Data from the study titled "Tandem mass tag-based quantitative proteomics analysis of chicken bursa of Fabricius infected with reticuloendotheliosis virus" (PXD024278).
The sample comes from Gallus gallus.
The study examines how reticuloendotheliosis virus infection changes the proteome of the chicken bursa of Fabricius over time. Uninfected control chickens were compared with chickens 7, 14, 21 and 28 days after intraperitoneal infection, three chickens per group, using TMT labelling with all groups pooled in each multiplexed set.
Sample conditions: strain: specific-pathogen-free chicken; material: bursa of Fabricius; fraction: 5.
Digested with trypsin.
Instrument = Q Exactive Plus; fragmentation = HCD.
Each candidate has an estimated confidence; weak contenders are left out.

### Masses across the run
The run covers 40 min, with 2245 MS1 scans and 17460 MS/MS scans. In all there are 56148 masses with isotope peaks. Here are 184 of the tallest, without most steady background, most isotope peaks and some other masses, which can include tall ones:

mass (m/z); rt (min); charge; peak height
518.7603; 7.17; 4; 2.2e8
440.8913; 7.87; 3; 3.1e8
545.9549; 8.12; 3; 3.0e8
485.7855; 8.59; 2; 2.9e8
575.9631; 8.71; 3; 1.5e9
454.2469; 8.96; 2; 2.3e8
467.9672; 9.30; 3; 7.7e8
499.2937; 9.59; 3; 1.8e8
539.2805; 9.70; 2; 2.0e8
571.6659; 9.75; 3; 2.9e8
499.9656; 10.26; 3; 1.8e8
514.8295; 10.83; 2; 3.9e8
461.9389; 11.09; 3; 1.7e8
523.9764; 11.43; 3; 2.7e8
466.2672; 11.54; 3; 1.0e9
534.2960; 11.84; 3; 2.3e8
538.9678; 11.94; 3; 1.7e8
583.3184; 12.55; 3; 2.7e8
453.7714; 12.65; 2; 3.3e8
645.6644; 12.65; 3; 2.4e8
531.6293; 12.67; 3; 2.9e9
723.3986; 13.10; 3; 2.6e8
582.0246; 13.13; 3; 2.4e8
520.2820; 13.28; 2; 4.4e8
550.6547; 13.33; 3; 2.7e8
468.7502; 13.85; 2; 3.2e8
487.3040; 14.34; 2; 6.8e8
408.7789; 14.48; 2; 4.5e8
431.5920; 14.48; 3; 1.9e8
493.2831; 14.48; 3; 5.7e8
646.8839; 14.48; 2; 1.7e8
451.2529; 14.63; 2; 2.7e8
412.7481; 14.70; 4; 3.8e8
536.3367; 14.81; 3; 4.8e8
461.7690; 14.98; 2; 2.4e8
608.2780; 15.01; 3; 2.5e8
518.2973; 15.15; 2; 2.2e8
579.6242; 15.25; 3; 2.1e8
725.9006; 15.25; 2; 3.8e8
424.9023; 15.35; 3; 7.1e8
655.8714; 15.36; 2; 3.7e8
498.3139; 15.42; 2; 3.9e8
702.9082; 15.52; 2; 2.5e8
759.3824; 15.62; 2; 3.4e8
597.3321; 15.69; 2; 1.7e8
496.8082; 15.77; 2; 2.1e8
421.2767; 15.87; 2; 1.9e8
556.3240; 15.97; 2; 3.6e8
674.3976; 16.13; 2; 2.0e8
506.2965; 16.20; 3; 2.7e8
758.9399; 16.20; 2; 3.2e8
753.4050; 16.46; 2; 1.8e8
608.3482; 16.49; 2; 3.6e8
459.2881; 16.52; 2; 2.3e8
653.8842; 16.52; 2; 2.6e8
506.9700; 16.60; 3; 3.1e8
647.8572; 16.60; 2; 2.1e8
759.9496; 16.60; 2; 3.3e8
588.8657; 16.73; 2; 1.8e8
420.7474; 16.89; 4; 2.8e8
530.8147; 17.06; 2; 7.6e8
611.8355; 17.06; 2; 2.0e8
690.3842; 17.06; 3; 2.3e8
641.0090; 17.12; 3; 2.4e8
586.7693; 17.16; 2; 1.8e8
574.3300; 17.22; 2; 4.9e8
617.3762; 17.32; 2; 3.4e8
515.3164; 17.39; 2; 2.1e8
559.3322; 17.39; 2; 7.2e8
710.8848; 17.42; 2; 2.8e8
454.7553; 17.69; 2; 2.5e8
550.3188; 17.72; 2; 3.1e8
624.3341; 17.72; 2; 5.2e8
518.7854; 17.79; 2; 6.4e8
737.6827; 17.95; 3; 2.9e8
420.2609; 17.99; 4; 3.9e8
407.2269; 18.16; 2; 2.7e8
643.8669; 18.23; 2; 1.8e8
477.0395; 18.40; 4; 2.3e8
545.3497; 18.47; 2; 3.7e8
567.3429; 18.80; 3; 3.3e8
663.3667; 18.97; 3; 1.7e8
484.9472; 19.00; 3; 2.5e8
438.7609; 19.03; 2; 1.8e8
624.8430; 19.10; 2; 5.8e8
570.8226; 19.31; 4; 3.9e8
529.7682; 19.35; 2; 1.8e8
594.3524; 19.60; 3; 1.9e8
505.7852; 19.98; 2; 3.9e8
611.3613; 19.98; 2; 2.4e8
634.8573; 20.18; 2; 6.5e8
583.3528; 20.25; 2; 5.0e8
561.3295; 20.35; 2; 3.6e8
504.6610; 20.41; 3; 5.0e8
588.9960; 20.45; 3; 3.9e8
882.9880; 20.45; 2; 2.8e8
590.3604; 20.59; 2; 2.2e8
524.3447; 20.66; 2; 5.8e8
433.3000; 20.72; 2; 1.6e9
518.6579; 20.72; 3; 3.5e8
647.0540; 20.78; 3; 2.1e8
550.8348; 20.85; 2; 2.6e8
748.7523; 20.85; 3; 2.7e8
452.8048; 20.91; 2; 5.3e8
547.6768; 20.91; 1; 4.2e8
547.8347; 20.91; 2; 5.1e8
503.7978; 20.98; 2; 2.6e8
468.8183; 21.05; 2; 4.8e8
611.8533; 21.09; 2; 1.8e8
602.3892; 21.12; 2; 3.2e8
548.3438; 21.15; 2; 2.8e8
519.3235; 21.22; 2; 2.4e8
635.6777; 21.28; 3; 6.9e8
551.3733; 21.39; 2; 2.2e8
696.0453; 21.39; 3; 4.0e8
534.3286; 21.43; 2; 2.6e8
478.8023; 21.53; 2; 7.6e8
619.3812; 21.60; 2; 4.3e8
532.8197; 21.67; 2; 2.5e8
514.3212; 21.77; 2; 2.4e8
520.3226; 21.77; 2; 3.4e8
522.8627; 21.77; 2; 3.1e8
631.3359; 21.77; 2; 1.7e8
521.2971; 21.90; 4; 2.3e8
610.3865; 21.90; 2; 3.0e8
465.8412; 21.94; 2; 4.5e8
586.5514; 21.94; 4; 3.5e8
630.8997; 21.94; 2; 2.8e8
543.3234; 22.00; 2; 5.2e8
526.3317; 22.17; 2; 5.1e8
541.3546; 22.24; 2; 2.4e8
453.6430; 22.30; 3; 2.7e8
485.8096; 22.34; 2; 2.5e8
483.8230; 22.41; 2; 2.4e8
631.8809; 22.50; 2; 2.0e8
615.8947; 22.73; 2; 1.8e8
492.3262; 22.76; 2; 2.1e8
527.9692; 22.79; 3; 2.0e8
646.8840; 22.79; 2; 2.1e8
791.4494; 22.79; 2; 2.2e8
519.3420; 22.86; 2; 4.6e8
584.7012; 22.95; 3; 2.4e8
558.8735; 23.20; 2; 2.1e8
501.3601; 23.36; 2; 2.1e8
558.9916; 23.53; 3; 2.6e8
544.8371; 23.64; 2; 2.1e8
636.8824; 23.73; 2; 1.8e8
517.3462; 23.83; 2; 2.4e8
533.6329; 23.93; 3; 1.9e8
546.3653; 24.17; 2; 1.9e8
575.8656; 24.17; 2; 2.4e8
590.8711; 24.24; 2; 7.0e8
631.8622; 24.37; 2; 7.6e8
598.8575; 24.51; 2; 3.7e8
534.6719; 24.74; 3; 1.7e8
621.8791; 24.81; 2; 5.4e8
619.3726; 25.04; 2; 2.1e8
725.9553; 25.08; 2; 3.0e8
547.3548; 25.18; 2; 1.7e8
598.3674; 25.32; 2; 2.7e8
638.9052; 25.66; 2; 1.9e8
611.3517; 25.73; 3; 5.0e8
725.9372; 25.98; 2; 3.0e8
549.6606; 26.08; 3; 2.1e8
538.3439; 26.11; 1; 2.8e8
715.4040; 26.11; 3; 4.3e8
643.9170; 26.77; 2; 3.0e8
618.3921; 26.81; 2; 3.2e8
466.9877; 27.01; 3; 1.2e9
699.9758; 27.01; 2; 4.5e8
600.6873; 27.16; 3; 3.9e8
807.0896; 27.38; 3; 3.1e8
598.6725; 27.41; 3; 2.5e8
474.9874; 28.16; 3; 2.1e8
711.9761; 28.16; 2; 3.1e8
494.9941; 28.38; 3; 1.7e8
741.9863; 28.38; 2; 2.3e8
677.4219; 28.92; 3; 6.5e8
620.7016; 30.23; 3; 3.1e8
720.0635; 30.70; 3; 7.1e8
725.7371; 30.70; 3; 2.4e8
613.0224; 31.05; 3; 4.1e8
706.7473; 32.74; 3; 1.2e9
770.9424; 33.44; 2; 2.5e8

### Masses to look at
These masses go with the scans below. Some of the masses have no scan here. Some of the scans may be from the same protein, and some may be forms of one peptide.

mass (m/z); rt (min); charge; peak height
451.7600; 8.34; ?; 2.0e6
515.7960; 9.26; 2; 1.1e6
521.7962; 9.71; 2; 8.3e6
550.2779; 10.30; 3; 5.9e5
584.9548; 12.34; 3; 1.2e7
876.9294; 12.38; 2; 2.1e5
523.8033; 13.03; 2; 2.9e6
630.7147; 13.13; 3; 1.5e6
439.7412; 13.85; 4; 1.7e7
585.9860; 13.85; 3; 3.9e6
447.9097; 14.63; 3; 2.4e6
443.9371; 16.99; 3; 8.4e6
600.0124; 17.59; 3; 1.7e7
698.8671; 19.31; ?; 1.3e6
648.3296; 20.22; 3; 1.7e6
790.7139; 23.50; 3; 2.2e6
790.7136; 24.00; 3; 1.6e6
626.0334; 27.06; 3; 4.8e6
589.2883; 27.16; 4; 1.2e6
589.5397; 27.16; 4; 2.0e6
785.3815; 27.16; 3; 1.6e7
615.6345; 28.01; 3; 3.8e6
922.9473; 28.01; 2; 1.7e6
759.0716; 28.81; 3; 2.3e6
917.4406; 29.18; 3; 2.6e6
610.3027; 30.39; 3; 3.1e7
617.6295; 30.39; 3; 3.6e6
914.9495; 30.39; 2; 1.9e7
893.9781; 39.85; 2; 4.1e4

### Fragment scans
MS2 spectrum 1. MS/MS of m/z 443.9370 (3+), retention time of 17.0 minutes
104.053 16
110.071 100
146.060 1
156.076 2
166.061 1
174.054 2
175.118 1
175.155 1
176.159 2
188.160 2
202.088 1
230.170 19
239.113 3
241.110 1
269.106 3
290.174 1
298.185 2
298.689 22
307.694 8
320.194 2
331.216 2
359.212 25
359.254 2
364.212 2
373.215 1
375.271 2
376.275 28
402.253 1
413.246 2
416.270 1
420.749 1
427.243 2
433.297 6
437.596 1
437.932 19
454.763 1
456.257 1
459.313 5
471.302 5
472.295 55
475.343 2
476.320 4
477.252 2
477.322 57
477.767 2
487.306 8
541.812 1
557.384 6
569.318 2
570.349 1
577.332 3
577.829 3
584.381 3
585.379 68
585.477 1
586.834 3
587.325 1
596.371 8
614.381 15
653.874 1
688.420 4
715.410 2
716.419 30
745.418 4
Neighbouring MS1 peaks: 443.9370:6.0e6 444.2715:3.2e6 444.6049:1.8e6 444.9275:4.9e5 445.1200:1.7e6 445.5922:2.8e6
Ion assignments:
- immonium M, 104.05
- immonium H, 110.07
- tag ion, 230.17
- internal HT, 239.11
- internal MH-CO, 241.11
- internal MH, 269.11
- y3-H2O++, 298.69
- y3++, 307.69
- a1+, 331.22
- b1+, 359.21
- y4-H2O++, 364.21
- y4++, 373.22
- y1+, 376.28
- y5-H2O++, 420.75
- b5++, 427.24
- precursor-H2O+++, 437.93
- y2-H2O+, 459.31
- b2+, 472.30
- y2+, 477.32
- b6++, 477.77
- a3+, 557.38
- b3+, 585.38
- y3-H2O+, 596.37
- y3+, 614.38
- a4+, 688.42
- b4+, 716.42
- y4+, 745.42
Interpretation: [TMT6plex]-EILMHTK[TMT6plex]
Estimated confidence: low, 50%
Also possible: [TMT6plex]-ELLMHTK[TMT6plex] [low, 50%]
I/L variants: identical fragment masses.
Source protein: DNA polymerase (POLA1, A0A8V0X4G3)

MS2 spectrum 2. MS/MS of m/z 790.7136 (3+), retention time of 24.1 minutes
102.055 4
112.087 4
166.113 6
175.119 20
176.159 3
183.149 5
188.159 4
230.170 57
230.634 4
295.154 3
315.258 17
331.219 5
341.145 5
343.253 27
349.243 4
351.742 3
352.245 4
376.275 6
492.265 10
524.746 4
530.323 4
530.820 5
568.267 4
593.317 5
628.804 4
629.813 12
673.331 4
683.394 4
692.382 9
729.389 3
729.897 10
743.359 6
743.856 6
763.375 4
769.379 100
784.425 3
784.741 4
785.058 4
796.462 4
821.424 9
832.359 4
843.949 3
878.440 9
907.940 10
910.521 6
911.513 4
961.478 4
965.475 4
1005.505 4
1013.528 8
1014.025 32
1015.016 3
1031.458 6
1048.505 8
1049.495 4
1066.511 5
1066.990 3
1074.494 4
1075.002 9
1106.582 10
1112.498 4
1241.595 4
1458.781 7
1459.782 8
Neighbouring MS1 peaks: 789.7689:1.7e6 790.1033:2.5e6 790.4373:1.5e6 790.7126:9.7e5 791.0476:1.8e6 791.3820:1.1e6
Ion assignments:
- immonium E, 102.06
- immonium R-NH3, 112.09
- y2++, 166.11
- y1+, 175.12
- tag ion, 230.17
- y3++, 230.63
- y4++, 295.15
- y2+, 331.22
- a1+, 349.24
- b2+, 492.27
- y8++, 524.75
- b3+, 593.32
- y10++, 629.81
- y11++, 673.33
- b4+, 692.38
- precursor-CH4SO+++, 769.38
- b5+, 821.42
- y6-NH3+, 832.36
- b6+, 878.44
- b7-CH4SO+, 961.48
- y8-NH3+, 1031.46
- b8+, 1112.50
- y10-NH3+, 1241.60
Interpretation: [TMT6plex]-FDTVEGM[Oxidation]SPLAQMEEERR
Estimated confidence: high, 99%
Source protein: Septin-7 (SEPTIN7, A0A8V0Z8E7)

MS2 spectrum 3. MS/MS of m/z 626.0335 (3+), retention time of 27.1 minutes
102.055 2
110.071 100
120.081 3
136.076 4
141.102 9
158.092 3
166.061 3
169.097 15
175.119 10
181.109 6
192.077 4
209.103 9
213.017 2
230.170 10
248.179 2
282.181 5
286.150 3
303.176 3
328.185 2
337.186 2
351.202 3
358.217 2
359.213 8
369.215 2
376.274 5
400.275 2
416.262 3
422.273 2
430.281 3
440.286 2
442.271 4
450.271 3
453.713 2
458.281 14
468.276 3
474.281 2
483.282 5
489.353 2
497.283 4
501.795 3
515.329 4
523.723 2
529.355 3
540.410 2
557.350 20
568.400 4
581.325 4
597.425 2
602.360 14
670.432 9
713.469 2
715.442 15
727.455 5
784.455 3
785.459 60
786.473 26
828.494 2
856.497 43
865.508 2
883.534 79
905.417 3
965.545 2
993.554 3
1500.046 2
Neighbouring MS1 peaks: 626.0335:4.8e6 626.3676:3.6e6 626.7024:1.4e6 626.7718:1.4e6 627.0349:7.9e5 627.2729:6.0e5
Ion assignments:
- immonium E, 102.06
- immonium H, 110.07
- internal PA-CO, 141.10
- y1-NH3+, 158.09
- internal PA, 169.10
- y1+, 175.12
- internal AH-CO, 181.11
- internal AH, 209.10
- tag ion, 230.17
- internal PAL, 282.18
- y3-NH3+, 286.15
- y3+, 303.18
- internal VLD, 328.19
- b1+, 359.21
- internal PALS, 369.22
- y4+, 416.26
- a2+, 430.28
- y9++, 442.27
- b2+, 458.28
- b7++, 497.28
- y10-H2O++, 501.80
- y5+, 515.33
- a3+, 529.36
- b3+, 557.35
- b9++, 581.33
- y6+, 602.36
- b4+, 670.43
- y7+, 715.44
- b5+, 785.46
- y8+, 786.47
- b6+, 856.50
- y9+, 883.53
- b7+, 993.55
Interpretation: [TMT6plex]-EVVLDAHPALSVLGAR
Estimated confidence: high, 99%
Source protein: Aminopeptidase B (RNPEP, A0A8V1A0A4)

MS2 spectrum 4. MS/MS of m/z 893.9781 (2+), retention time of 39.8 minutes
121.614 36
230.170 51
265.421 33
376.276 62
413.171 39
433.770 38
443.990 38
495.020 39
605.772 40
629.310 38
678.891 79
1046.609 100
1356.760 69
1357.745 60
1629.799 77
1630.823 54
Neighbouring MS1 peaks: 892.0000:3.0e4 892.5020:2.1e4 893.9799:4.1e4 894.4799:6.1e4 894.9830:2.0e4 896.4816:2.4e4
Ion assignments: none made
Interpretation: not identified

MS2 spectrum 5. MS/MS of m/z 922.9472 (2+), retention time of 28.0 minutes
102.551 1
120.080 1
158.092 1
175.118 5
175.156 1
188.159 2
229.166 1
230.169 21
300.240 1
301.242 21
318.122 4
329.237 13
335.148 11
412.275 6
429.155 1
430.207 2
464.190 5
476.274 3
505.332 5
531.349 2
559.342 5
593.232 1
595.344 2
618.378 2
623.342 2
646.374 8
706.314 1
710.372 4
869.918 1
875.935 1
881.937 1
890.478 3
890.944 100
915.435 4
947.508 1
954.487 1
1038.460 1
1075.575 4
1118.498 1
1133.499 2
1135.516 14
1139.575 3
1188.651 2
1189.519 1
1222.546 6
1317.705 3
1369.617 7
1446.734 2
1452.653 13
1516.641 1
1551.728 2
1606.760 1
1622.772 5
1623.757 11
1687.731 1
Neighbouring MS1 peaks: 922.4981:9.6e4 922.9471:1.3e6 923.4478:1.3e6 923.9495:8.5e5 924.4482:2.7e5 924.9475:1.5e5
Ion assignments:
- immonium F, 120.08
- y1-NH3+, 158.09
- y1+, 175.12
- tag ion, 230.17
- a1+, 301.24
- y2-NH3+, 318.12
- b1+, 329.24
- y2+, 335.15
- b2-CH4SO+, 412.28
- internal PFGQ, 430.21
- y3+, 464.19
- b2+, 476.27
- b3-CH4SO+, 559.34
- y4+, 593.23
- a3+, 595.34
- b3+, 623.34
- b4-CH4SO+, 646.37
- y5+, 706.31
- b4+, 710.37
- precursor-CH4SO++, 890.94
- b7-CH4SO+, 947.51
- b6+, 954.49
- y8+, 1038.46
- b8-CH4SO+, 1075.58
- y9-NH3+, 1118.50
- y9+, 1135.52
- b8+, 1139.58
- b9-CH4SO+, 1188.65
- y10+, 1222.55
- b10-CH4SO+, 1317.71
- y11+, 1369.62
- b11-CH4SO+, 1446.73
- y12-CH4SO+, 1452.65
- y12+, 1516.64
- b12-CH4SO+, 1606.76
Interpretation: [TMT6plex]-VM[Oxidation]FSPFGQIEEC[Carbamidomethyl]R
Estimated confidence: high, 99%
Source protein: CUGBP Elav-like family member 2 (CELF2, Q7T2T1) (or a close relative)

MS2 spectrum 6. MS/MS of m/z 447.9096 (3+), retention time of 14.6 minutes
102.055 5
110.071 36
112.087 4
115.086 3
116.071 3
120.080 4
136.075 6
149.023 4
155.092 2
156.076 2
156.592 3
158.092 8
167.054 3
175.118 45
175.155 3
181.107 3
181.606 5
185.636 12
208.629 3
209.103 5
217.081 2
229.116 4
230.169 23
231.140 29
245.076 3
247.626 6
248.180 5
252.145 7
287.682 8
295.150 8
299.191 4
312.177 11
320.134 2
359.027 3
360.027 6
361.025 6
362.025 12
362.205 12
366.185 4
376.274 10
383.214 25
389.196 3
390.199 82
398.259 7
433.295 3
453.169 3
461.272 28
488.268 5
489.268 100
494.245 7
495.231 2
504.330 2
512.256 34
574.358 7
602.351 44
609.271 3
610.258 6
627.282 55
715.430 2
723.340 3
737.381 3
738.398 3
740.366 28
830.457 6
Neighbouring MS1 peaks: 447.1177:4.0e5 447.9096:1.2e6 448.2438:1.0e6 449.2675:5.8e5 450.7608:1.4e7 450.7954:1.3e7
Ion assignments:
- immonium E, 102.06
- immonium H, 110.07
- immonium R-NH3, 112.09
- y2++, 156.59
- y1-NH3+, 158.09
- y1+, 175.12
- internal AH-CO, 181.11
- internal AH, 209.10
- internal DE-CO, 217.08
- internal ID, 229.12
- tag ion, 230.17
- internal DE, 245.08
- y4-H2O++, 247.63
- y2-NH3+, 295.15
- y2+, 312.18
- a1+, 362.21
- y3-NH3+, 366.19
- y3+, 383.21
- b1+, 390.20
- internal DEAH, 453.17
- a2+, 461.27
- b2+, 489.27
- y4-H2O+, 494.25
- y4-NH3+, 495.23
- y4+, 512.26
- a3+, 574.36
- b3+, 602.35
- y5-H2O+, 609.27
- y5-NH3+, 610.26
- y5+, 627.28
- b4+, 715.43
- y6-NH3+, 723.34
- y6+, 740.37
- b5+, 830.46
Interpretation: [TMT6plex]-C[Carbamidomethyl]VIIDEAHR
Estimated confidence: high, 99%
Source protein: DNA helicase (A0A8V0X742)

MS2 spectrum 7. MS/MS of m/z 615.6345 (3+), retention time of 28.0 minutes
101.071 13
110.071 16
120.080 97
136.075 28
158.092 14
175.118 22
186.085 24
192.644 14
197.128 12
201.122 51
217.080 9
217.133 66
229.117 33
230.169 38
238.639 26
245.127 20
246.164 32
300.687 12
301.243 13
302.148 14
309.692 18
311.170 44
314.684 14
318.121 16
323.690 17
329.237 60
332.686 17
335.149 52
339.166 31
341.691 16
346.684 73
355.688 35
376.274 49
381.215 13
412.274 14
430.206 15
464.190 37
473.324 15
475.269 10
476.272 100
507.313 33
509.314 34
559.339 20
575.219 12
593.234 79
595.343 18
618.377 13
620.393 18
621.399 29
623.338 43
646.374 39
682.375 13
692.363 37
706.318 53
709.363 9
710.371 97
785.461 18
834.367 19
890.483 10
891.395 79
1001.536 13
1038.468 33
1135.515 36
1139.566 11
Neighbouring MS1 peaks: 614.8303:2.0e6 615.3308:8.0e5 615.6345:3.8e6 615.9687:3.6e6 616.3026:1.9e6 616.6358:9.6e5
The same neutral mass as scan 5, at another charge and at about the same time. Recurring here: that scan's b8+, y1+, y2+, y3+, y4+, y5+, y8+ and y9+.
Ion assignments:
- immonium Q, 101.07
- immonium F, 120.08
- y1-NH3+, 158.09
- y1+, 175.12
- internal GQ, 186.09
- internal PF-CO, 217.13
- tag ion, 230.17
- internal PF, 245.13
- a1+, 301.24
- internal PFG, 302.15
- y2-NH3+, 318.12
- b1+, 329.24
- y2+, 335.15
- b2-CH4SO+, 412.27
- internal PFGQ, 430.21
- y3+, 464.19
- b2+, 476.27
- b3-CH4SO+, 559.34
- y4-H2O+, 575.22
- y4+, 593.23
- a3+, 595.34
- b3+, 623.34
- b4-CH4SO+, 646.37
- a4+, 682.38
- b4-H2O+, 692.36
- y5+, 706.32
- b4+, 710.37
- y6+, 834.37
- y7+, 891.40
- y8+, 1038.47
- y9+, 1135.52
- b8+, 1139.57
Interpretation: [TMT6plex]-VM[Oxidation]FSPFGQIEEC[Carbamidomethyl]R
Estimated confidence: high, 99%
Source protein: CUGBP Elav-like family member 2 (CELF2, Q7T2T1) (or a close relative)

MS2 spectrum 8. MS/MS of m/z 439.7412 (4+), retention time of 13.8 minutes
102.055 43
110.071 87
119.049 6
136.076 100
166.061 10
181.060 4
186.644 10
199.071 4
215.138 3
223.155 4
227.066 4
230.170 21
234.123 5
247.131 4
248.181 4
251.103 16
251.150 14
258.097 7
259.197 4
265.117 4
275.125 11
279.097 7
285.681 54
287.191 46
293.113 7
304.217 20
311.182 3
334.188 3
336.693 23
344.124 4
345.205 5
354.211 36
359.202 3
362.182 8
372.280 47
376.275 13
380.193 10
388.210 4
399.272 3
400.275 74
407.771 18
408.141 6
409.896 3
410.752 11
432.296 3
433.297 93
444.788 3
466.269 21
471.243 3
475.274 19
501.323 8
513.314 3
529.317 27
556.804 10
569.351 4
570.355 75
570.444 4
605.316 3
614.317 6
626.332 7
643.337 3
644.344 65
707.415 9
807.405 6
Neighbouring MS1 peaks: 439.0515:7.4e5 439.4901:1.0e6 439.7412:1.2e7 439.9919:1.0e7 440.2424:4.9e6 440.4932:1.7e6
Ion assignments:
- immonium E, 102.06
- immonium H, 110.07
- immonium Y, 136.08
- internal IH-CO, 223.16
- tag ion, 230.17
- internal HH-CO, 247.13
- internal DY-CO, 251.10
- internal IH, 251.15
- a1+, 259.20
- internal YE-CO, 265.12
- internal HH, 275.13
- internal DY, 279.10
- y3++, 285.68
- b1+, 287.19
- internal YE, 293.11
- y4++, 354.21
- internal EIH-H2O, 362.18
- a2+, 372.28
- y1+, 376.28
- internal EIH, 380.19
- internal IHH, 388.21
- b2+, 400.28
- internal EDY, 408.14
- y5++, 410.75
- y2+, 433.30
- y6-H2O++, 466.27
- y6++, 475.27
- a3+, 501.32
- b3+, 529.32
- y7++, 556.80
- y3+, 570.36
- y8-H2O++, 605.32
- y8++, 614.32
- b4-H2O+, 626.33
- b4+, 644.34
- y4+, 707.42
- b5+, 807.41
Interpretation: [TMT6plex]-GIEDYEIHHGK[TMT6plex]
Estimated confidence: high, 99%
Source protein: DnaJ homolog subfamily C member 10 (DNAJC10, A0A8V0ZPK3)

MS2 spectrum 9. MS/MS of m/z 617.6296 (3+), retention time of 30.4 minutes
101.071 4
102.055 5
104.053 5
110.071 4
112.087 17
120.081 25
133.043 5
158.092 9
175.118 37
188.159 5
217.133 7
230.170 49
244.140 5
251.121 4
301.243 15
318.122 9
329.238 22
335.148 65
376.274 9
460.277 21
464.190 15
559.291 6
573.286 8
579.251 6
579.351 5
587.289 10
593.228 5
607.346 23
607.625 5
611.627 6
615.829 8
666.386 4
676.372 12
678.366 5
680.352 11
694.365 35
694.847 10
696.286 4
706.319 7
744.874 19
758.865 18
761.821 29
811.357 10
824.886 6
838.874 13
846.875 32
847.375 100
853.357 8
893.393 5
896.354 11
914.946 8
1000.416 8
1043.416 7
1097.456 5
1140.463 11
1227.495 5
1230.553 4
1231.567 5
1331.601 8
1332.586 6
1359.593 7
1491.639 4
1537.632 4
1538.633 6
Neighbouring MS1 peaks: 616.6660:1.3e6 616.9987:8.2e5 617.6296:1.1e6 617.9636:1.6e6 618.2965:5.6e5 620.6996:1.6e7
Ion assignments: none made
Interpretation: no reliable match

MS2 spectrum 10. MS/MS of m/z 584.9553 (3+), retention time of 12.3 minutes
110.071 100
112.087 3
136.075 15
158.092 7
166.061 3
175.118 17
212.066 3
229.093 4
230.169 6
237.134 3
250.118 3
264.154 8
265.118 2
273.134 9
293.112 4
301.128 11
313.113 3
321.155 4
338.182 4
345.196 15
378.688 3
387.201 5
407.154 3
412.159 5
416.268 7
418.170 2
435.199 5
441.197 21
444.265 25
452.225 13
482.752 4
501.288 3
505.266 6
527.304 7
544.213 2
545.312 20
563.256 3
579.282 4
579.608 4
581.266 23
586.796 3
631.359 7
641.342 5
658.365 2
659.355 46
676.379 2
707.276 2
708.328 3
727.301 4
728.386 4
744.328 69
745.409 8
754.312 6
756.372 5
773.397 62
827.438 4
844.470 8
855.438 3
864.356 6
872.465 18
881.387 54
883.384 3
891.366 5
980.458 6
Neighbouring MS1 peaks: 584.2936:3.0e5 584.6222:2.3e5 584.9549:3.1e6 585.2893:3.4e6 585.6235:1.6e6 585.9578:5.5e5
Ion assignments:
- immonium H, 110.07
- immonium R-NH3, 112.09
- immonium Y, 136.08
- y1-NH3+, 158.09
- y1+, 175.12
- internal NN, 229.09
- tag ion, 230.17
- internal VH, 237.13
- internal YE-CO, 265.12
- internal HY-CO, 273.13
- internal YE, 293.11
- internal HY, 301.13
- y2-NH3+, 321.16
- y2+, 338.18
- b1+, 345.20
- internal YEN, 407.15
- a2+, 416.27
- y3-NH3+, 435.20
- y6++, 441.20
- b2+, 444.27
- y3+, 452.23
- b7++, 505.27
- b3-H2O+, 527.30
- internal HYEN, 544.21
- b3+, 545.31
- y4-H2O+, 563.26
- precursor-NH3+++, 579.28
- y4+, 581.27
- b8++, 586.80
- a4+, 631.36
- b4-H2O+, 641.34
- b4+, 659.36
- y5-NH3+, 727.30
- y5+, 744.33
- b5-NH3+, 756.37
- b5+, 773.40
- a6+, 844.47
- b6-NH3+, 855.44
- y6-NH3+, 864.36
- b6+, 872.47
- y6+, 881.39
- y7+, 980.46
Interpretation: [TMT6plex]-DVTNNVHYENYR
Estimated confidence: high, 99%
Source protein: Septin-7 (SEPTIN7, A0A8V0Z8E7)

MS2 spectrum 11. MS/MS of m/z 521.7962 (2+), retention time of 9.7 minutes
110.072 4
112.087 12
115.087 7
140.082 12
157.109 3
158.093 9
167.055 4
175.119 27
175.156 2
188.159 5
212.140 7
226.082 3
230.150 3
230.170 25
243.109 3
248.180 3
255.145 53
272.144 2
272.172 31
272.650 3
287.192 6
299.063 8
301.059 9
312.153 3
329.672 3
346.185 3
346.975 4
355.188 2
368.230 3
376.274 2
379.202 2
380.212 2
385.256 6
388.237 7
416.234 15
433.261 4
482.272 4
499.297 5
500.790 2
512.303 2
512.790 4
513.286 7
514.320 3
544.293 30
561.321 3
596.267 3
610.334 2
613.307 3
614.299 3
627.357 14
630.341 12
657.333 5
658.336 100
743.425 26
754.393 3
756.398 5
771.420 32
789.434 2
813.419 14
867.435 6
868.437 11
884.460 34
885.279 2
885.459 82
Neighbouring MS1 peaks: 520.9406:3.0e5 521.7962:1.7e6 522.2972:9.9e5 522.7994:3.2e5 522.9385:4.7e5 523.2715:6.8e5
Ion assignments:
- immonium R-NH3, 112.09
- y1-H2O+, 157.11
- y1-NH3+, 158.09
- y1+, 175.12
- tag ion, 230.17
- internal QN, 243.11
- y2-NH3+, 255.15
- y2+, 272.17
- b1+, 287.19
- y3-NH3+, 368.23
- y3+, 385.26
- a2+, 388.24
- b2+, 416.23
- y4-NH3+, 482.27
- y4+, 499.30
- precursor-H2O++, 512.79
- precursor-NH3++, 513.29
- b3+, 544.29
- y5-NH3+, 610.33
- y5+, 627.36
- a4+, 630.34
- b4+, 658.34
- a5+, 743.43
- b5-NH3+, 754.39
- y6+, 756.40
- b5+, 771.42
Interpretation: [TMT6plex]-GEQNIPR
Estimated confidence: high, 99%
Source protein: DNA helicase (A0A8V0X742)

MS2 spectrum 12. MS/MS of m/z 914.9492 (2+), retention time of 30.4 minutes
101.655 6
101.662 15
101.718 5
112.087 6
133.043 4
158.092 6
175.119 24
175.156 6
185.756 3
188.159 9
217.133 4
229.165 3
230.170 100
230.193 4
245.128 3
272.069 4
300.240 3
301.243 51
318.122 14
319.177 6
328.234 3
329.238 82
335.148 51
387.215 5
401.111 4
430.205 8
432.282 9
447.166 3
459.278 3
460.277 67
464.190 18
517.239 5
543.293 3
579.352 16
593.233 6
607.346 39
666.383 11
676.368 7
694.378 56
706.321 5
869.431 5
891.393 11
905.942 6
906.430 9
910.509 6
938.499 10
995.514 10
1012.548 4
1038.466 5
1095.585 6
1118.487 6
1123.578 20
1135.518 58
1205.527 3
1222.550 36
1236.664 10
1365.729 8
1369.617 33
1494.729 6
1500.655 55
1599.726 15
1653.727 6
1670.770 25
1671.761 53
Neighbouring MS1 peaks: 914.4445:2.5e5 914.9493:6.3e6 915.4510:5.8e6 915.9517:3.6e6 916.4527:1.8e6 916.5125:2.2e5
Against scan 5, this peptide measures about 16.00 Da lighter. Shared peaks include scan 5's y2+, y3+, y4+, y5+, y8+, y9+, y10+ and y11+. Shifted by that mass: scan 5's b2+ to 460.28, b3+ to 607.35, b4+ to 694.38, b6+ to 938.50, b8+ to 1123.58.
Ion assignments:
- immonium R-NH3, 112.09
- immonium C(cam), 133.04
- y1-NH3+, 158.09
- y1+, 175.12
- internal PF-CO, 217.13
- tag ion, 230.17
- internal PF, 245.13
- a1+, 301.24
- y2-NH3+, 318.12
- b1+, 329.24
- y2+, 335.15
- internal PFGQ, 430.21
- a2+, 432.28
- y3-NH3+, 447.17
- b2+, 460.28
- y3+, 464.19
- internal PFGQI, 543.29
- a3+, 579.35
- y4+, 593.23
- b3+, 607.35
- a4+, 666.38
- b4-H2O+, 676.37
- b4+, 694.38
- y5+, 706.32
- y7+, 891.39
- precursor-H2O++, 905.94
- precursor-NH3++, 906.43
- a6+, 910.51
- b6+, 938.50
- b7+, 995.51
- y8+, 1038.47
- a8+, 1095.59
- y9-NH3+, 1118.49
- b8+, 1123.58
- y9+, 1135.52
- y10-NH3+, 1205.53
- y10+, 1222.55
- b9+, 1236.66
- y11+, 1369.62
- y12+, 1500.66
Interpretation: [TMT6plex]-VMFSPFGQIEEC[Carbamidomethyl]R
Estimated confidence: high, 99%
Source protein: CUGBP Elav-like family member 2 (CELF2, Q7T2T1) (or a close relative)

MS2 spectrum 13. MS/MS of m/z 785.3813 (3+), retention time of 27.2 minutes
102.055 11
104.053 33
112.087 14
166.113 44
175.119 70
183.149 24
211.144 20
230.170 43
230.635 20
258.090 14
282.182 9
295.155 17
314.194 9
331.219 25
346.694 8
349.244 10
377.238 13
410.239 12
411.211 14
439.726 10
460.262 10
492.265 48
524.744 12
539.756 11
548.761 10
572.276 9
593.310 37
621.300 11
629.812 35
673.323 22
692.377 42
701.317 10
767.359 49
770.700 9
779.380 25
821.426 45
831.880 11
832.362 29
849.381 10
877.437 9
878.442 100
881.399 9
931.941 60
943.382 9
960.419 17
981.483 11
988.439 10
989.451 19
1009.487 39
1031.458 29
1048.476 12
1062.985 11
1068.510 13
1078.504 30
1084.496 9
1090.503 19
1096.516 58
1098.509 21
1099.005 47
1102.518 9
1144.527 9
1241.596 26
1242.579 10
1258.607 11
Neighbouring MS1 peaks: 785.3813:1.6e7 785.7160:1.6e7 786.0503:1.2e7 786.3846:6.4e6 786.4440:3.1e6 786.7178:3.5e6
Relative to scan 2, the neutral mass is about 16.00 Da lighter. The peaks in common include that scan's y1+, y2+, y2++, y3++, y4++, y8++, y10++ and y11++. Shifted by that mass: that scan's b8+ to 1096.52.
Ion assignments:
- immonium E, 102.06
- immonium M, 104.05
- immonium R-NH3, 112.09
- y2++, 166.11
- y1+, 175.12
- internal PL-CO, 183.15
- internal PL, 211.14
- tag ion, 230.17
- y3++, 230.64
- internal PLA, 282.18
- y4++, 295.16
- y2-NH3+, 314.19
- y2+, 331.22
- a1+, 349.24
- b1+, 377.24
- internal PLAQ, 410.24
- y3+, 460.26
- b2+, 492.27
- y8++, 524.74
- y4-NH3+, 572.28
- b3+, 593.31
- y10-NH3++, 621.30
- y10++, 629.81
- y11++, 673.32
- b4+, 692.38
- y5-NH3+, 701.32
- y13++, 767.36
- precursor-H2O+++, 779.38
- b5+, 821.43
- y14++, 831.88
- y6-NH3+, 832.36
- y6+, 849.38
- b6+, 878.44
- y16++, 931.94
- y7-NH3+, 960.42
- a7+, 981.48
- y17++, 989.45
- b7+, 1009.49
- y8-NH3+, 1031.46
- y8+, 1048.48
- b8-H2O+, 1078.50
- b17++, 1090.50
- b8+, 1096.52
- y9-NH3+, 1144.53
- y10-NH3+, 1241.60
- y10+, 1258.61
Interpretation: [TMT6plex]-FDTVEGMSPLAQMEEERR
Estimated confidence: high, 99%
Source protein: Septin-7 (SEPTIN7, A0A8V0Z8E7)

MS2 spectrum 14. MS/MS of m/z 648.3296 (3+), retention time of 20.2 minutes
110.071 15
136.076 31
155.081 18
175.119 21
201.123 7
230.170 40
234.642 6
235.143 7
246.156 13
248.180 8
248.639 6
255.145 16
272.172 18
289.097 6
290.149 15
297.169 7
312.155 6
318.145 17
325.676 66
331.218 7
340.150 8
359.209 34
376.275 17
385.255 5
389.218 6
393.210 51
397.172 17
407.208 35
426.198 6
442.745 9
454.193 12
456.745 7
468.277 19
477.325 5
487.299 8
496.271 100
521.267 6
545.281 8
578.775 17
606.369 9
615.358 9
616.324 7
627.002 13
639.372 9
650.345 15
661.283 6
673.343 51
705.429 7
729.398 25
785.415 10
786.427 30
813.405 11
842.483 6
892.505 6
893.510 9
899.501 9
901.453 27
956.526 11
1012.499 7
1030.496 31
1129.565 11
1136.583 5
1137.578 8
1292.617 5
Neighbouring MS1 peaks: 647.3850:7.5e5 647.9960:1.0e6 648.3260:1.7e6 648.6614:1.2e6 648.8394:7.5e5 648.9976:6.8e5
Ion assignments:
- immonium H, 110.07
- immonium Y, 136.08
- internal PG, 155.08
- y1+, 175.12
- tag ion, 230.17
- b2++, 248.64
- y2-NH3+, 255.15
- y2+, 272.17
- internal GAC[Carbamidomethyl], 289.10
- b3++, 297.17
- internal PGY, 318.15
- b4++, 325.68
- a1+, 331.22
- b1+, 359.21
- y3+, 385.26
- b5++, 407.21
- b6++, 456.75
- a2+, 468.28
- b2+, 496.27
- b7++, 521.27
- y4+, 545.28
- b8++, 578.78
- y5+, 616.32
- b4+, 650.35
- internal PGYVED, 661.28
- y6+, 673.34
- a5+, 785.42
- y7+, 786.43
- b5+, 813.41
- y8+, 901.45
- y9+, 1030.50
- y10+, 1129.57
- y11+, 1292.62
Interpretation: [TMT6plex]-EHPGYVEDLGAC[Carbamidomethyl]IPR selected as M+1
Estimated confidence: high, 99%
Source protein: Chromodomain helicase DNA binding protein 9 (CHD9, A0A8V0ZM70)

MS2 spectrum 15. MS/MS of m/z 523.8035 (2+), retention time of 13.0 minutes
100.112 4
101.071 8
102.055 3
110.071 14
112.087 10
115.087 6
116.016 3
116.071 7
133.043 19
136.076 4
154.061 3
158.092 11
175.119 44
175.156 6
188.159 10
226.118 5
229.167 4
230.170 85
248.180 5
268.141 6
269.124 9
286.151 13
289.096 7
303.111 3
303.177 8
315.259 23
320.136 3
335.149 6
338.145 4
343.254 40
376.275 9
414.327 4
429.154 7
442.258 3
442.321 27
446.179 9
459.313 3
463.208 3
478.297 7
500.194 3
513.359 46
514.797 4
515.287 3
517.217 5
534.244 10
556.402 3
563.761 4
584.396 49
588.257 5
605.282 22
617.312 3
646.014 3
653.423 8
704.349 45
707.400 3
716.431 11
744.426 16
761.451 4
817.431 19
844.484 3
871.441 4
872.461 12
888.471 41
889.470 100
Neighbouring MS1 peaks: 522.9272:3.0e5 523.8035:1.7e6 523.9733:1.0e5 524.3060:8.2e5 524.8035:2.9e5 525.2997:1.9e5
Ion assignments:
- immonium Q, 101.07
- immonium R-NH3, 112.09
- immonium C(cam), 133.04
- y1-NH3+, 158.09
- y1+, 175.12
- tag ion, 230.17
- y2-NH3+, 286.15
- internal C[Carbamidomethyl]Q, 289.10
- internal AAC[Carbamidomethyl], 303.11
- y2+, 303.18
- a1+, 315.26
- b1+, 343.25
- a2+, 414.33
- b2+, 442.32
- y3-NH3+, 446.18
- y3+, 463.21
- b3+, 513.36
- precursor-H2O++, 514.80
- precursor-NH3++, 515.29
- y4-NH3+, 517.22
- y4+, 534.24
- a4+, 556.40
- b4+, 584.40
- y5-NH3+, 588.26
- y5+, 605.28
- y6+, 704.35
- a5+, 716.43
- b5+, 744.43
Interpretation: [TMT6plex]-LVAAC[Carbamidomethyl]QR
Estimated confidence: high, 99%
Source protein: DNA helicase (A0A8V0X742)

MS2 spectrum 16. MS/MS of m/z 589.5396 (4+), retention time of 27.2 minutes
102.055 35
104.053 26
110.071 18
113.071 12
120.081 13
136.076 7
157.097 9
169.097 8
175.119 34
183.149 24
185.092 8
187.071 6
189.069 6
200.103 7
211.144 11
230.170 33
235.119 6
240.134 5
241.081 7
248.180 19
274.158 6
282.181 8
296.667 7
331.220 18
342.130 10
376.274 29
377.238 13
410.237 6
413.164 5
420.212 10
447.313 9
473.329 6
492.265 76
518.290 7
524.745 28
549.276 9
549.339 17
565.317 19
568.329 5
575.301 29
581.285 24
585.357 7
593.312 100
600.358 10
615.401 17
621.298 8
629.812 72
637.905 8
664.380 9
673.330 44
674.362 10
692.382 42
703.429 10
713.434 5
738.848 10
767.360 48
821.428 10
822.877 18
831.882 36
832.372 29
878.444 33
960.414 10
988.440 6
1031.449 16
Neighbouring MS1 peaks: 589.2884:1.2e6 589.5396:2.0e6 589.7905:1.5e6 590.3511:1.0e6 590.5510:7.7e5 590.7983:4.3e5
Ion assignments:
- immonium E, 102.06
- immonium M, 104.05
- immonium F, 120.08
- internal SP-CO, 157.10
- y1+, 175.12
- internal PL-CO, 183.15
- internal SP, 185.09
- internal EG, 187.07
- internal GM, 189.07
- internal AQ, 200.10
- internal PL, 211.14
- tag ion, 230.17
- internal PLA, 282.18
- y2+, 331.22
- b1+, 377.24
- internal PLAQ, 410.24
- y10+++, 420.21
- b2+, 492.27
- y8++, 524.75
- a3+, 565.32
- b3-H2O+, 575.30
- y9++, 581.29
- b3+, 593.31
- y10-NH3++, 621.30
- y10++, 629.81
- y11++, 673.33
- b4+, 692.38
- y12++, 738.85
- y13++, 767.36
- b5+, 821.43
- y14-H2O++, 822.88
- y14++, 831.88
- b6+, 878.44
- y7-NH3+, 960.41
- y8-NH3+, 1031.45
Interpretation: [TMT6plex]-FDTVEGMSPLAQMEEERR selected as M+1
Estimated confidence: high, 99%
Source protein: Septin-7 (SEPTIN7, A0A8V0Z8E7)

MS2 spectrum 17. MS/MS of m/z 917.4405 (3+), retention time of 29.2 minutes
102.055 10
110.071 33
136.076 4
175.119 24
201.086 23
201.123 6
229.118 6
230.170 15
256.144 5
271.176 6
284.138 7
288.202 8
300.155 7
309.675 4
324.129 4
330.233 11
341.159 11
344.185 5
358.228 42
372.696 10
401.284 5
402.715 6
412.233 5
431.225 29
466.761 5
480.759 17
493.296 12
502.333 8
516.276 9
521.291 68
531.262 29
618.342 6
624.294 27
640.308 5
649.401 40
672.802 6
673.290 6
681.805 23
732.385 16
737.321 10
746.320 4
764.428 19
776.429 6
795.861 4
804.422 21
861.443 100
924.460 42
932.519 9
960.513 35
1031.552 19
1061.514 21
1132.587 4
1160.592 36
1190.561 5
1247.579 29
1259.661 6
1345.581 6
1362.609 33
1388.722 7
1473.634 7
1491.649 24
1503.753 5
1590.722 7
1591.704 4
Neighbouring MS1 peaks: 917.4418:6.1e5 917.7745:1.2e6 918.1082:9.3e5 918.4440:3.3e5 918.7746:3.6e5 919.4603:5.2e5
Ion assignments:
- immonium E, 102.06
- immonium H, 110.07
- immonium Y, 136.08
- y1+, 175.12
- internal AE, 201.09
- internal EV-CO, 201.12
- internal EV, 229.12
- tag ion, 230.17
- internal PW-CO, 256.14
- y2-NH3+, 271.18
- internal PW, 284.14
- y2+, 288.20
- internal VAE, 300.16
- internal GEH, 324.13
- a1+, 330.23
- internal PWG, 341.16
- b1+, 358.23
- y3+, 401.28
- a2+, 493.30
- y4+, 502.33
- b2+, 521.29
- y8++, 531.26
- b3+, 618.34
- y10++, 624.29
- internal PWGVAE, 640.31
- y5+, 649.40
- y11-H2O++, 672.80
- y11-NH3++, 673.29
- y11++, 681.81
- y12-H2O++, 737.32
- y12++, 746.32
- y6+, 764.43
- a4+, 776.43
- y13++, 795.86
- b4+, 804.42
- b5+, 861.44
- y7+, 924.46
- a6+, 932.52
- b6+, 960.51
- b7+, 1031.55
- y8+, 1061.51
- b8+, 1160.59
- y9+, 1190.56
- y10+, 1247.58
- b9+, 1259.66
- y11-NH3+, 1345.58
- y11+, 1362.61
- y12-H2O+, 1473.63
- y12+, 1491.65
- y13+, 1590.72
Interpretation: [TMT6plex]-QYPWGVAEVEN[Deamidated]GEHC[Carbamidomethyl]DFTILR
Estimated confidence: high, 99%
Source protein: Septin-7 (SEPTIN7, A0A8V0Z8E7)

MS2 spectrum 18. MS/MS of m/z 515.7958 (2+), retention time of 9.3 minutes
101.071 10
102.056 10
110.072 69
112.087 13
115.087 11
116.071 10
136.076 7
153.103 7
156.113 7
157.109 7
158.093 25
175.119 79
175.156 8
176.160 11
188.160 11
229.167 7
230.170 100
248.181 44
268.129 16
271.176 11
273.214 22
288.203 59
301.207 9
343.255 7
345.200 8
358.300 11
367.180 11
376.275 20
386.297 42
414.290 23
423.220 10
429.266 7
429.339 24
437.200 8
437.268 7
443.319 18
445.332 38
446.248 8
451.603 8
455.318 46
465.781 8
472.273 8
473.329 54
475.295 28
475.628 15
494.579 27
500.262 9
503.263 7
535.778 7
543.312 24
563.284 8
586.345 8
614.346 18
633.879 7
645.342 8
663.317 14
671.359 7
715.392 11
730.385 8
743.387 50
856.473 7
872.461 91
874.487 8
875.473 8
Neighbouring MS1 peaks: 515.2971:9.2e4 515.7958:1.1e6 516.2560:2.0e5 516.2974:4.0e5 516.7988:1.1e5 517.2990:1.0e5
Ion assignments:
- immonium Q, 101.07
- immonium E, 102.06
- immonium R-NH3, 112.09
- y1-H2O+, 157.11
- y1-NH3+, 158.09
- y1+, 175.12
- tag ion, 230.17
- y2-NH3+, 271.18
- a1+, 273.21
- y2+, 288.20
- b1+, 301.21
- b2+, 429.27
- b3+, 543.31
- b4+, 614.35
- a5+, 715.39
- y6+, 730.39
- b5+, 743.39
- b6+, 856.47
Interpretation: [TMT6plex]-AQNAELR
Estimated confidence: high, 99%
Source protein: Aminopeptidase B (RNPEP, A0A8V1A0A4)

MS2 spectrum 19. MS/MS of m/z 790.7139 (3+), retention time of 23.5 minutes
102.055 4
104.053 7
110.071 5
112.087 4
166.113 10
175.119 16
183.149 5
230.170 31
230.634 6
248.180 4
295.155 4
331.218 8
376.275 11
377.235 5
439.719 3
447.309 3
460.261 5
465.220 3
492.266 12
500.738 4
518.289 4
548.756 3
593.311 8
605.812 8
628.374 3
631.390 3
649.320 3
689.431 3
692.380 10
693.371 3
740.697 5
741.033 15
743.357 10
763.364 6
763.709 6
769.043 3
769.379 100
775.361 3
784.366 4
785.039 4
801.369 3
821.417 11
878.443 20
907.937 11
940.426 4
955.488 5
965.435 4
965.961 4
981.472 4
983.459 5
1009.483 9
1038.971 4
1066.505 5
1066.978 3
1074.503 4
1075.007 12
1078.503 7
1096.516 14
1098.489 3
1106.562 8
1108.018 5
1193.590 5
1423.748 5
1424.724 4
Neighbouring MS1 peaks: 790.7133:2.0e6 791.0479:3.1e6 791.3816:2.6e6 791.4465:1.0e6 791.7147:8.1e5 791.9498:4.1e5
The same precursor as scan 2. A modification may sit on another residue here, which would move the fragments between the two sites. Shared peaks include that scan's b4+, b5+, b6+, y1+, y2+, y2++, y3++ and y4++.
Ion assignments:
- immonium E, 102.06
- immonium M, 104.05
- immonium R-NH3, 112.09
- y2++, 166.11
- y1+, 175.12
- tag ion, 230.17
- y3++, 230.63
- y4++, 295.16
- y2+, 331.22
- b1+, 377.24
- y3+, 460.26
- b2+, 492.27
- b3+, 593.31
- b4+, 692.38
- y13-CH4SO++, 743.36
- precursor-CH4SO+++, 769.38
- y13++, 775.36
- precursor-NH3+++, 785.04
- b5+, 821.42
- b6+, 878.44
- b7+, 1009.48
- b8-H2O+, 1078.50
- b8+, 1096.52
Interpretation: [TMT6plex]-FDTVEGMSPLAQM[Oxidation]EEERR
Estimated confidence: high, 99%
Source protein: Septin-7 (SEPTIN7, A0A8V0Z8E7)

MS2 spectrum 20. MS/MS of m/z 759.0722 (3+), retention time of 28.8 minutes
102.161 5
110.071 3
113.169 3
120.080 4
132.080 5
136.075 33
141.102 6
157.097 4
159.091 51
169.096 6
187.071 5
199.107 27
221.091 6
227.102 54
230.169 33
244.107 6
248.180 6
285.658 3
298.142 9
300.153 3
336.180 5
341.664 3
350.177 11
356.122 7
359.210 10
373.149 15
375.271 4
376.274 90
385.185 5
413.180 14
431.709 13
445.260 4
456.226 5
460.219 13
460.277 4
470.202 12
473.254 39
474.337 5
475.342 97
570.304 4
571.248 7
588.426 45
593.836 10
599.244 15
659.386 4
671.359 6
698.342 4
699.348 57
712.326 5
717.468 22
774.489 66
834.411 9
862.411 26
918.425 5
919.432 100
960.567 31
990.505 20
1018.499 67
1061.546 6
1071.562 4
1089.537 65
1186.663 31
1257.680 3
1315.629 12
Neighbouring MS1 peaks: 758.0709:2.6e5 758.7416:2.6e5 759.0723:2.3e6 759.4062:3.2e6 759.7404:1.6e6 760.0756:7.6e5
Ion assignments:
- immonium Y, 136.08
- internal AP-CO, 141.10
- internal GV, 157.10
- immonium W, 159.09
- internal AP, 169.10
- internal GE, 187.07
- internal PE-CO, 199.11
- internal YG, 221.09
- internal PE, 227.10
- tag ion, 230.17
- internal WG, 244.11
- internal GEI, 300.15
- b1+, 359.21
- internal EWG, 373.15
- y1+, 376.27
- internal PEW, 413.18
- a2+, 445.26
- b2-NH3+, 456.23
- internal PEWG, 470.20
- b2+, 473.25
- y2+, 475.34
- b3+, 570.30
- y3+, 588.43
- y8++, 593.84
- internal PEWGE, 599.24
- b4+, 699.35
- internal PEWGEI, 712.33
- y4+, 717.47
- y5+, 774.49
- a5+, 834.41
- b5+, 862.41
- b6+, 919.43
- y6+, 960.57
- a7+, 990.51
- b7+, 1018.50
- a8+, 1061.55
- b8+, 1089.54
- y8+, 1186.66
- b10+, 1315.63
Interpretation: [TMT6plex]-ENPEYGVAPEWGEIVK[TMT6plex]
Estimated confidence: high, 99%
Source protein: Chromodomain helicase DNA binding protein 9 (CHD9, A0A8V0ZM70)

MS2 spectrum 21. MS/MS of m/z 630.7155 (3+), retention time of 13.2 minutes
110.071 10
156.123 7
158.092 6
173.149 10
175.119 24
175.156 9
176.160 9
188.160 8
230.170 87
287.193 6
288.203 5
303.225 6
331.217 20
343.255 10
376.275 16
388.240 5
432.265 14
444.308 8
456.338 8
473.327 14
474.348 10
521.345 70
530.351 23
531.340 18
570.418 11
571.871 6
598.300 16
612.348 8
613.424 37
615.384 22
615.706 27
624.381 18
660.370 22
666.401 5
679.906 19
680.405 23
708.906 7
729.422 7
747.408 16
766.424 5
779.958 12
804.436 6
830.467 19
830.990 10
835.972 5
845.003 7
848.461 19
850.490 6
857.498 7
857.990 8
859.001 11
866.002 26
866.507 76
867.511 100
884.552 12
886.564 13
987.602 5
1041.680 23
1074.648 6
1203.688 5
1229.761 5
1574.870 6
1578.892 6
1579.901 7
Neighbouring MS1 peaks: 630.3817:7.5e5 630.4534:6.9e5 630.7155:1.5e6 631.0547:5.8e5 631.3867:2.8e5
Ion assignments:
- tag ion, 230.17
- a1+, 303.23
- b1+, 331.22
- y1+, 376.28
- b2+, 432.27
- y4++, 444.31
- y2+, 473.33
- y6++, 521.35
- y3+, 530.35
- b3+, 531.34
- y7++, 571.87
- y8++, 615.38
- precursor-H2O+++, 624.38
- b4+, 660.37
- y9++, 679.91
- b9++, 680.41
- b10++, 708.91
- b5+, 747.41
- y11++, 779.96
- b6+, 848.46
- y6+, 1041.68
- y8+, 1229.76
Interpretation: [TMT6plex]-TTVESTPGK[TMT6plex]GPK[TMT6plex] selected as M+1
Estimated confidence: high, 99%
Source protein: EMAP like 4 (EML4, A0A8V0Z7Y3)

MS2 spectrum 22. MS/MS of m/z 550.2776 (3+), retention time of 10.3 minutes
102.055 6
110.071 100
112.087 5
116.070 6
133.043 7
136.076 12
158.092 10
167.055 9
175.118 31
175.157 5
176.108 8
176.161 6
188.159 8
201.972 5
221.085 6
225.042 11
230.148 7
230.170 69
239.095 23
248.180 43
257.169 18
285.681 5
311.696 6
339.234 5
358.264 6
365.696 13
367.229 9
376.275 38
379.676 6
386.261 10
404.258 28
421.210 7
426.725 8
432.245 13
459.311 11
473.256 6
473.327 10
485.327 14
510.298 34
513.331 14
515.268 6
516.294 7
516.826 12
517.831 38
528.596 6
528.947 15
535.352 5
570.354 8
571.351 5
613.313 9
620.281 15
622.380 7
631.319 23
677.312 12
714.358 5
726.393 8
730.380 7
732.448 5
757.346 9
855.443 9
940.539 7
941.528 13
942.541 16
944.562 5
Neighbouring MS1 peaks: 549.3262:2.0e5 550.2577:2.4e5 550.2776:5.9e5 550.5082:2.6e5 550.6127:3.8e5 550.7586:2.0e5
Ion assignments:
- immonium E, 102.06
- immonium H, 110.07
- immonium C(cam), 133.04
- tag ion, 230.17
- y2++, 257.17
- y3++, 285.68
- y1-H2O+, 358.26
- y4++, 365.70
- y1+, 376.28
- y5-H2O++, 421.21
- b2+, 473.26
- y2+, 513.33
- y7++, 515.27
- y3+, 570.35
- b4-CH4SO+, 613.31
- b3+, 620.28
- b4+, 677.31
- b5-CH4SO+, 726.39
- y4+, 730.38
- b6-CH4SO+, 855.44
Interpretation: [TMT6plex]-NEM[Oxidation]GLEC[Carbamidomethyl]GHK[TMT6plex]
Estimated confidence: high, 99%
Source protein: SH3 and PX domain-containing protein 2B (SH3PXD2B, A0A8V0YHJ6)

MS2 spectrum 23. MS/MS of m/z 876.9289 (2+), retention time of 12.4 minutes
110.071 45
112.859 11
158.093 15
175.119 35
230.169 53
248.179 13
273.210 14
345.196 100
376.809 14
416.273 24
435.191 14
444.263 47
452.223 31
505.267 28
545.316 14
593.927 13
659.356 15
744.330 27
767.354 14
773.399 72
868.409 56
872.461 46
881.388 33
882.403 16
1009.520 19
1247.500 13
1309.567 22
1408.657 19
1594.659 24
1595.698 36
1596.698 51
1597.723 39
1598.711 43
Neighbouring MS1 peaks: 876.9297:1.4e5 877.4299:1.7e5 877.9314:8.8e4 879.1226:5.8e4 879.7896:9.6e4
The same neutral mass as scan 10, in a different charge state and at about the same time. The peaks in common include scan 10's b4+, b5+, b6+, b7++, y1+, y3+, y5+ and y6+.
Ion assignments:
- immonium H, 110.07
- y1-NH3+, 158.09
- y1+, 175.12
- tag ion, 230.17
- b1+, 345.20
- a2+, 416.27
- y3-NH3+, 435.19
- b2+, 444.26
- y3+, 452.22
- b7++, 505.27
- b3+, 545.32
- b4+, 659.36
- y5+, 744.33
- b5+, 773.40
- precursor-NH3++, 868.41
- b6+, 872.46
- y6+, 881.39
- b7+, 1009.52
- y11+, 1408.66
Interpretation: [TMT6plex]-DVTNNVHYENYR
Estimated confidence: high, 99%
Source protein: Septin-7 (SEPTIN7, A0A8V0Z8E7)

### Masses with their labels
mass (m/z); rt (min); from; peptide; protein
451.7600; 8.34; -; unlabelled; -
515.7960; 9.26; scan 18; [TMT6plex]-AQNAELR; RNPEP
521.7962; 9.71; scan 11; [TMT6plex]-GEQNIPR; DNA helicase (A0A8V0X742)
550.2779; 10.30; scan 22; [TMT6plex]-NEM[Oxidation]GLEC[Carbamidomethyl]GHK[TMT6plex]; SH3PXD2B
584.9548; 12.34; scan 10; [TMT6plex]-DVTNNVHYENYR; SEPTIN7
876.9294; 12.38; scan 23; [TMT6plex]-DVTNNVHYENYR; SEPTIN7
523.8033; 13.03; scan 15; [TMT6plex]-LVAAC[Carbamidomethyl]QR; DNA helicase (A0A8V0X742)
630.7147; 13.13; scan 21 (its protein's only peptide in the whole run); [TMT6plex]-TTVESTPGK[TMT6plex]GPK[TMT6plex] selected as M+1; EML4 (rests on one peptide)
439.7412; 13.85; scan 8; [TMT6plex]-GIEDYEIHHGK[TMT6plex]; DNAJC10
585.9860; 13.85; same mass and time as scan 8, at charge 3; [TMT6plex]-GIEDYEIHHGK[TMT6plex]; DNAJC10
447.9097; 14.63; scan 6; [TMT6plex]-C[Carbamidomethyl]VIIDEAHR; DNA helicase (A0A8V0X742)
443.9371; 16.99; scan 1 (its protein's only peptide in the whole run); [TMT6plex]-EILMHTK[TMT6plex] (I or L uncertain); POLA1 (rests on one peptide)
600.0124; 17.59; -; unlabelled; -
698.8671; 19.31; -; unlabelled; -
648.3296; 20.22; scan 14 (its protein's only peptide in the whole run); [TMT6plex]-EHPGYVEDLGAC[Carbamidomethyl]IPR selected as M+1; CHD9 (rests on one peptide)
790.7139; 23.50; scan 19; [TMT6plex]-FDTVEGMSPLAQM[Oxidation]EEERR; SEPTIN7
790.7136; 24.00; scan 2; [TMT6plex]-FDTVEGM[Oxidation]SPLAQMEEERR; SEPTIN7
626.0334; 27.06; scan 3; [TMT6plex]-EVVLDAHPALSVLGAR; RNPEP
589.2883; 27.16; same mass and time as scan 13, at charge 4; [TMT6plex]-FDTVEGMSPLAQMEEERR; SEPTIN7
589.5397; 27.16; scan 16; [TMT6plex]-FDTVEGMSPLAQMEEERR selected as M+1; SEPTIN7
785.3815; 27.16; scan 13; [TMT6plex]-FDTVEGMSPLAQMEEERR; SEPTIN7
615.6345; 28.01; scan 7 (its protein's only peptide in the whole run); [TMT6plex]-VM[Oxidation]FSPFGQIEEC[Carbamidomethyl]R; CELF2 (or a close relative) (rests on one peptide)
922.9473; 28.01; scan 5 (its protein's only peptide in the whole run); [TMT6plex]-VM[Oxidation]FSPFGQIEEC[Carbamidomethyl]R; CELF2 (or a close relative) (rests on one peptide)
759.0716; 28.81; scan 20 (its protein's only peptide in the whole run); [TMT6plex]-ENPEYGVAPEWGEIVK[TMT6plex]; CHD9 (rests on one peptide)
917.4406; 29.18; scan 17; [TMT6plex]-QYPWGVAEVEN[Deamidated]GEHC[Carbamidomethyl]DFTILR; SEPTIN7
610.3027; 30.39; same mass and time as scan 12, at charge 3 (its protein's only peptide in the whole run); [TMT6plex]-VMFSPFGQIEEC[Carbamidomethyl]R; CELF2 (or a close relative) (rests on one peptide)
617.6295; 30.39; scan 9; unlabelled; -
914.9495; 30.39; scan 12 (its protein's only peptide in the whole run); [TMT6plex]-VMFSPFGQIEEC[Carbamidomethyl]R; CELF2 (or a close relative) (rests on one peptide)
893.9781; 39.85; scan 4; unlabelled; -

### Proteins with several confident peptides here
- Scans 2, 10, 13, 16, 17, 19 and 23: 3 peptides of Septin-7 (SEPTIN7, A0A8V0Z8E7). These scans cover residues 336-356, 369-380 and 404-421 of its 514 residues.
- Scans 3 and 18: 2 peptides of Aminopeptidase B (RNPEP, A0A8V1A0A4). These scans cover residues 59-74 and 551-557 of its 636 residues.
- Scans 6, 11 and 15: 3 peptides of DNA helicase (A0A8V0X742). These scans cover residues 392-398, 862-870 and 1663-1669 of its 2005 residues.
- Scans 14 and 20: 2 peptides of Chromodomain helicase DNA binding protein 9 (CHD9, A0A8V0ZM70). These scans cover residues 2514-2528 and 2588-2603 of its 2892 residues.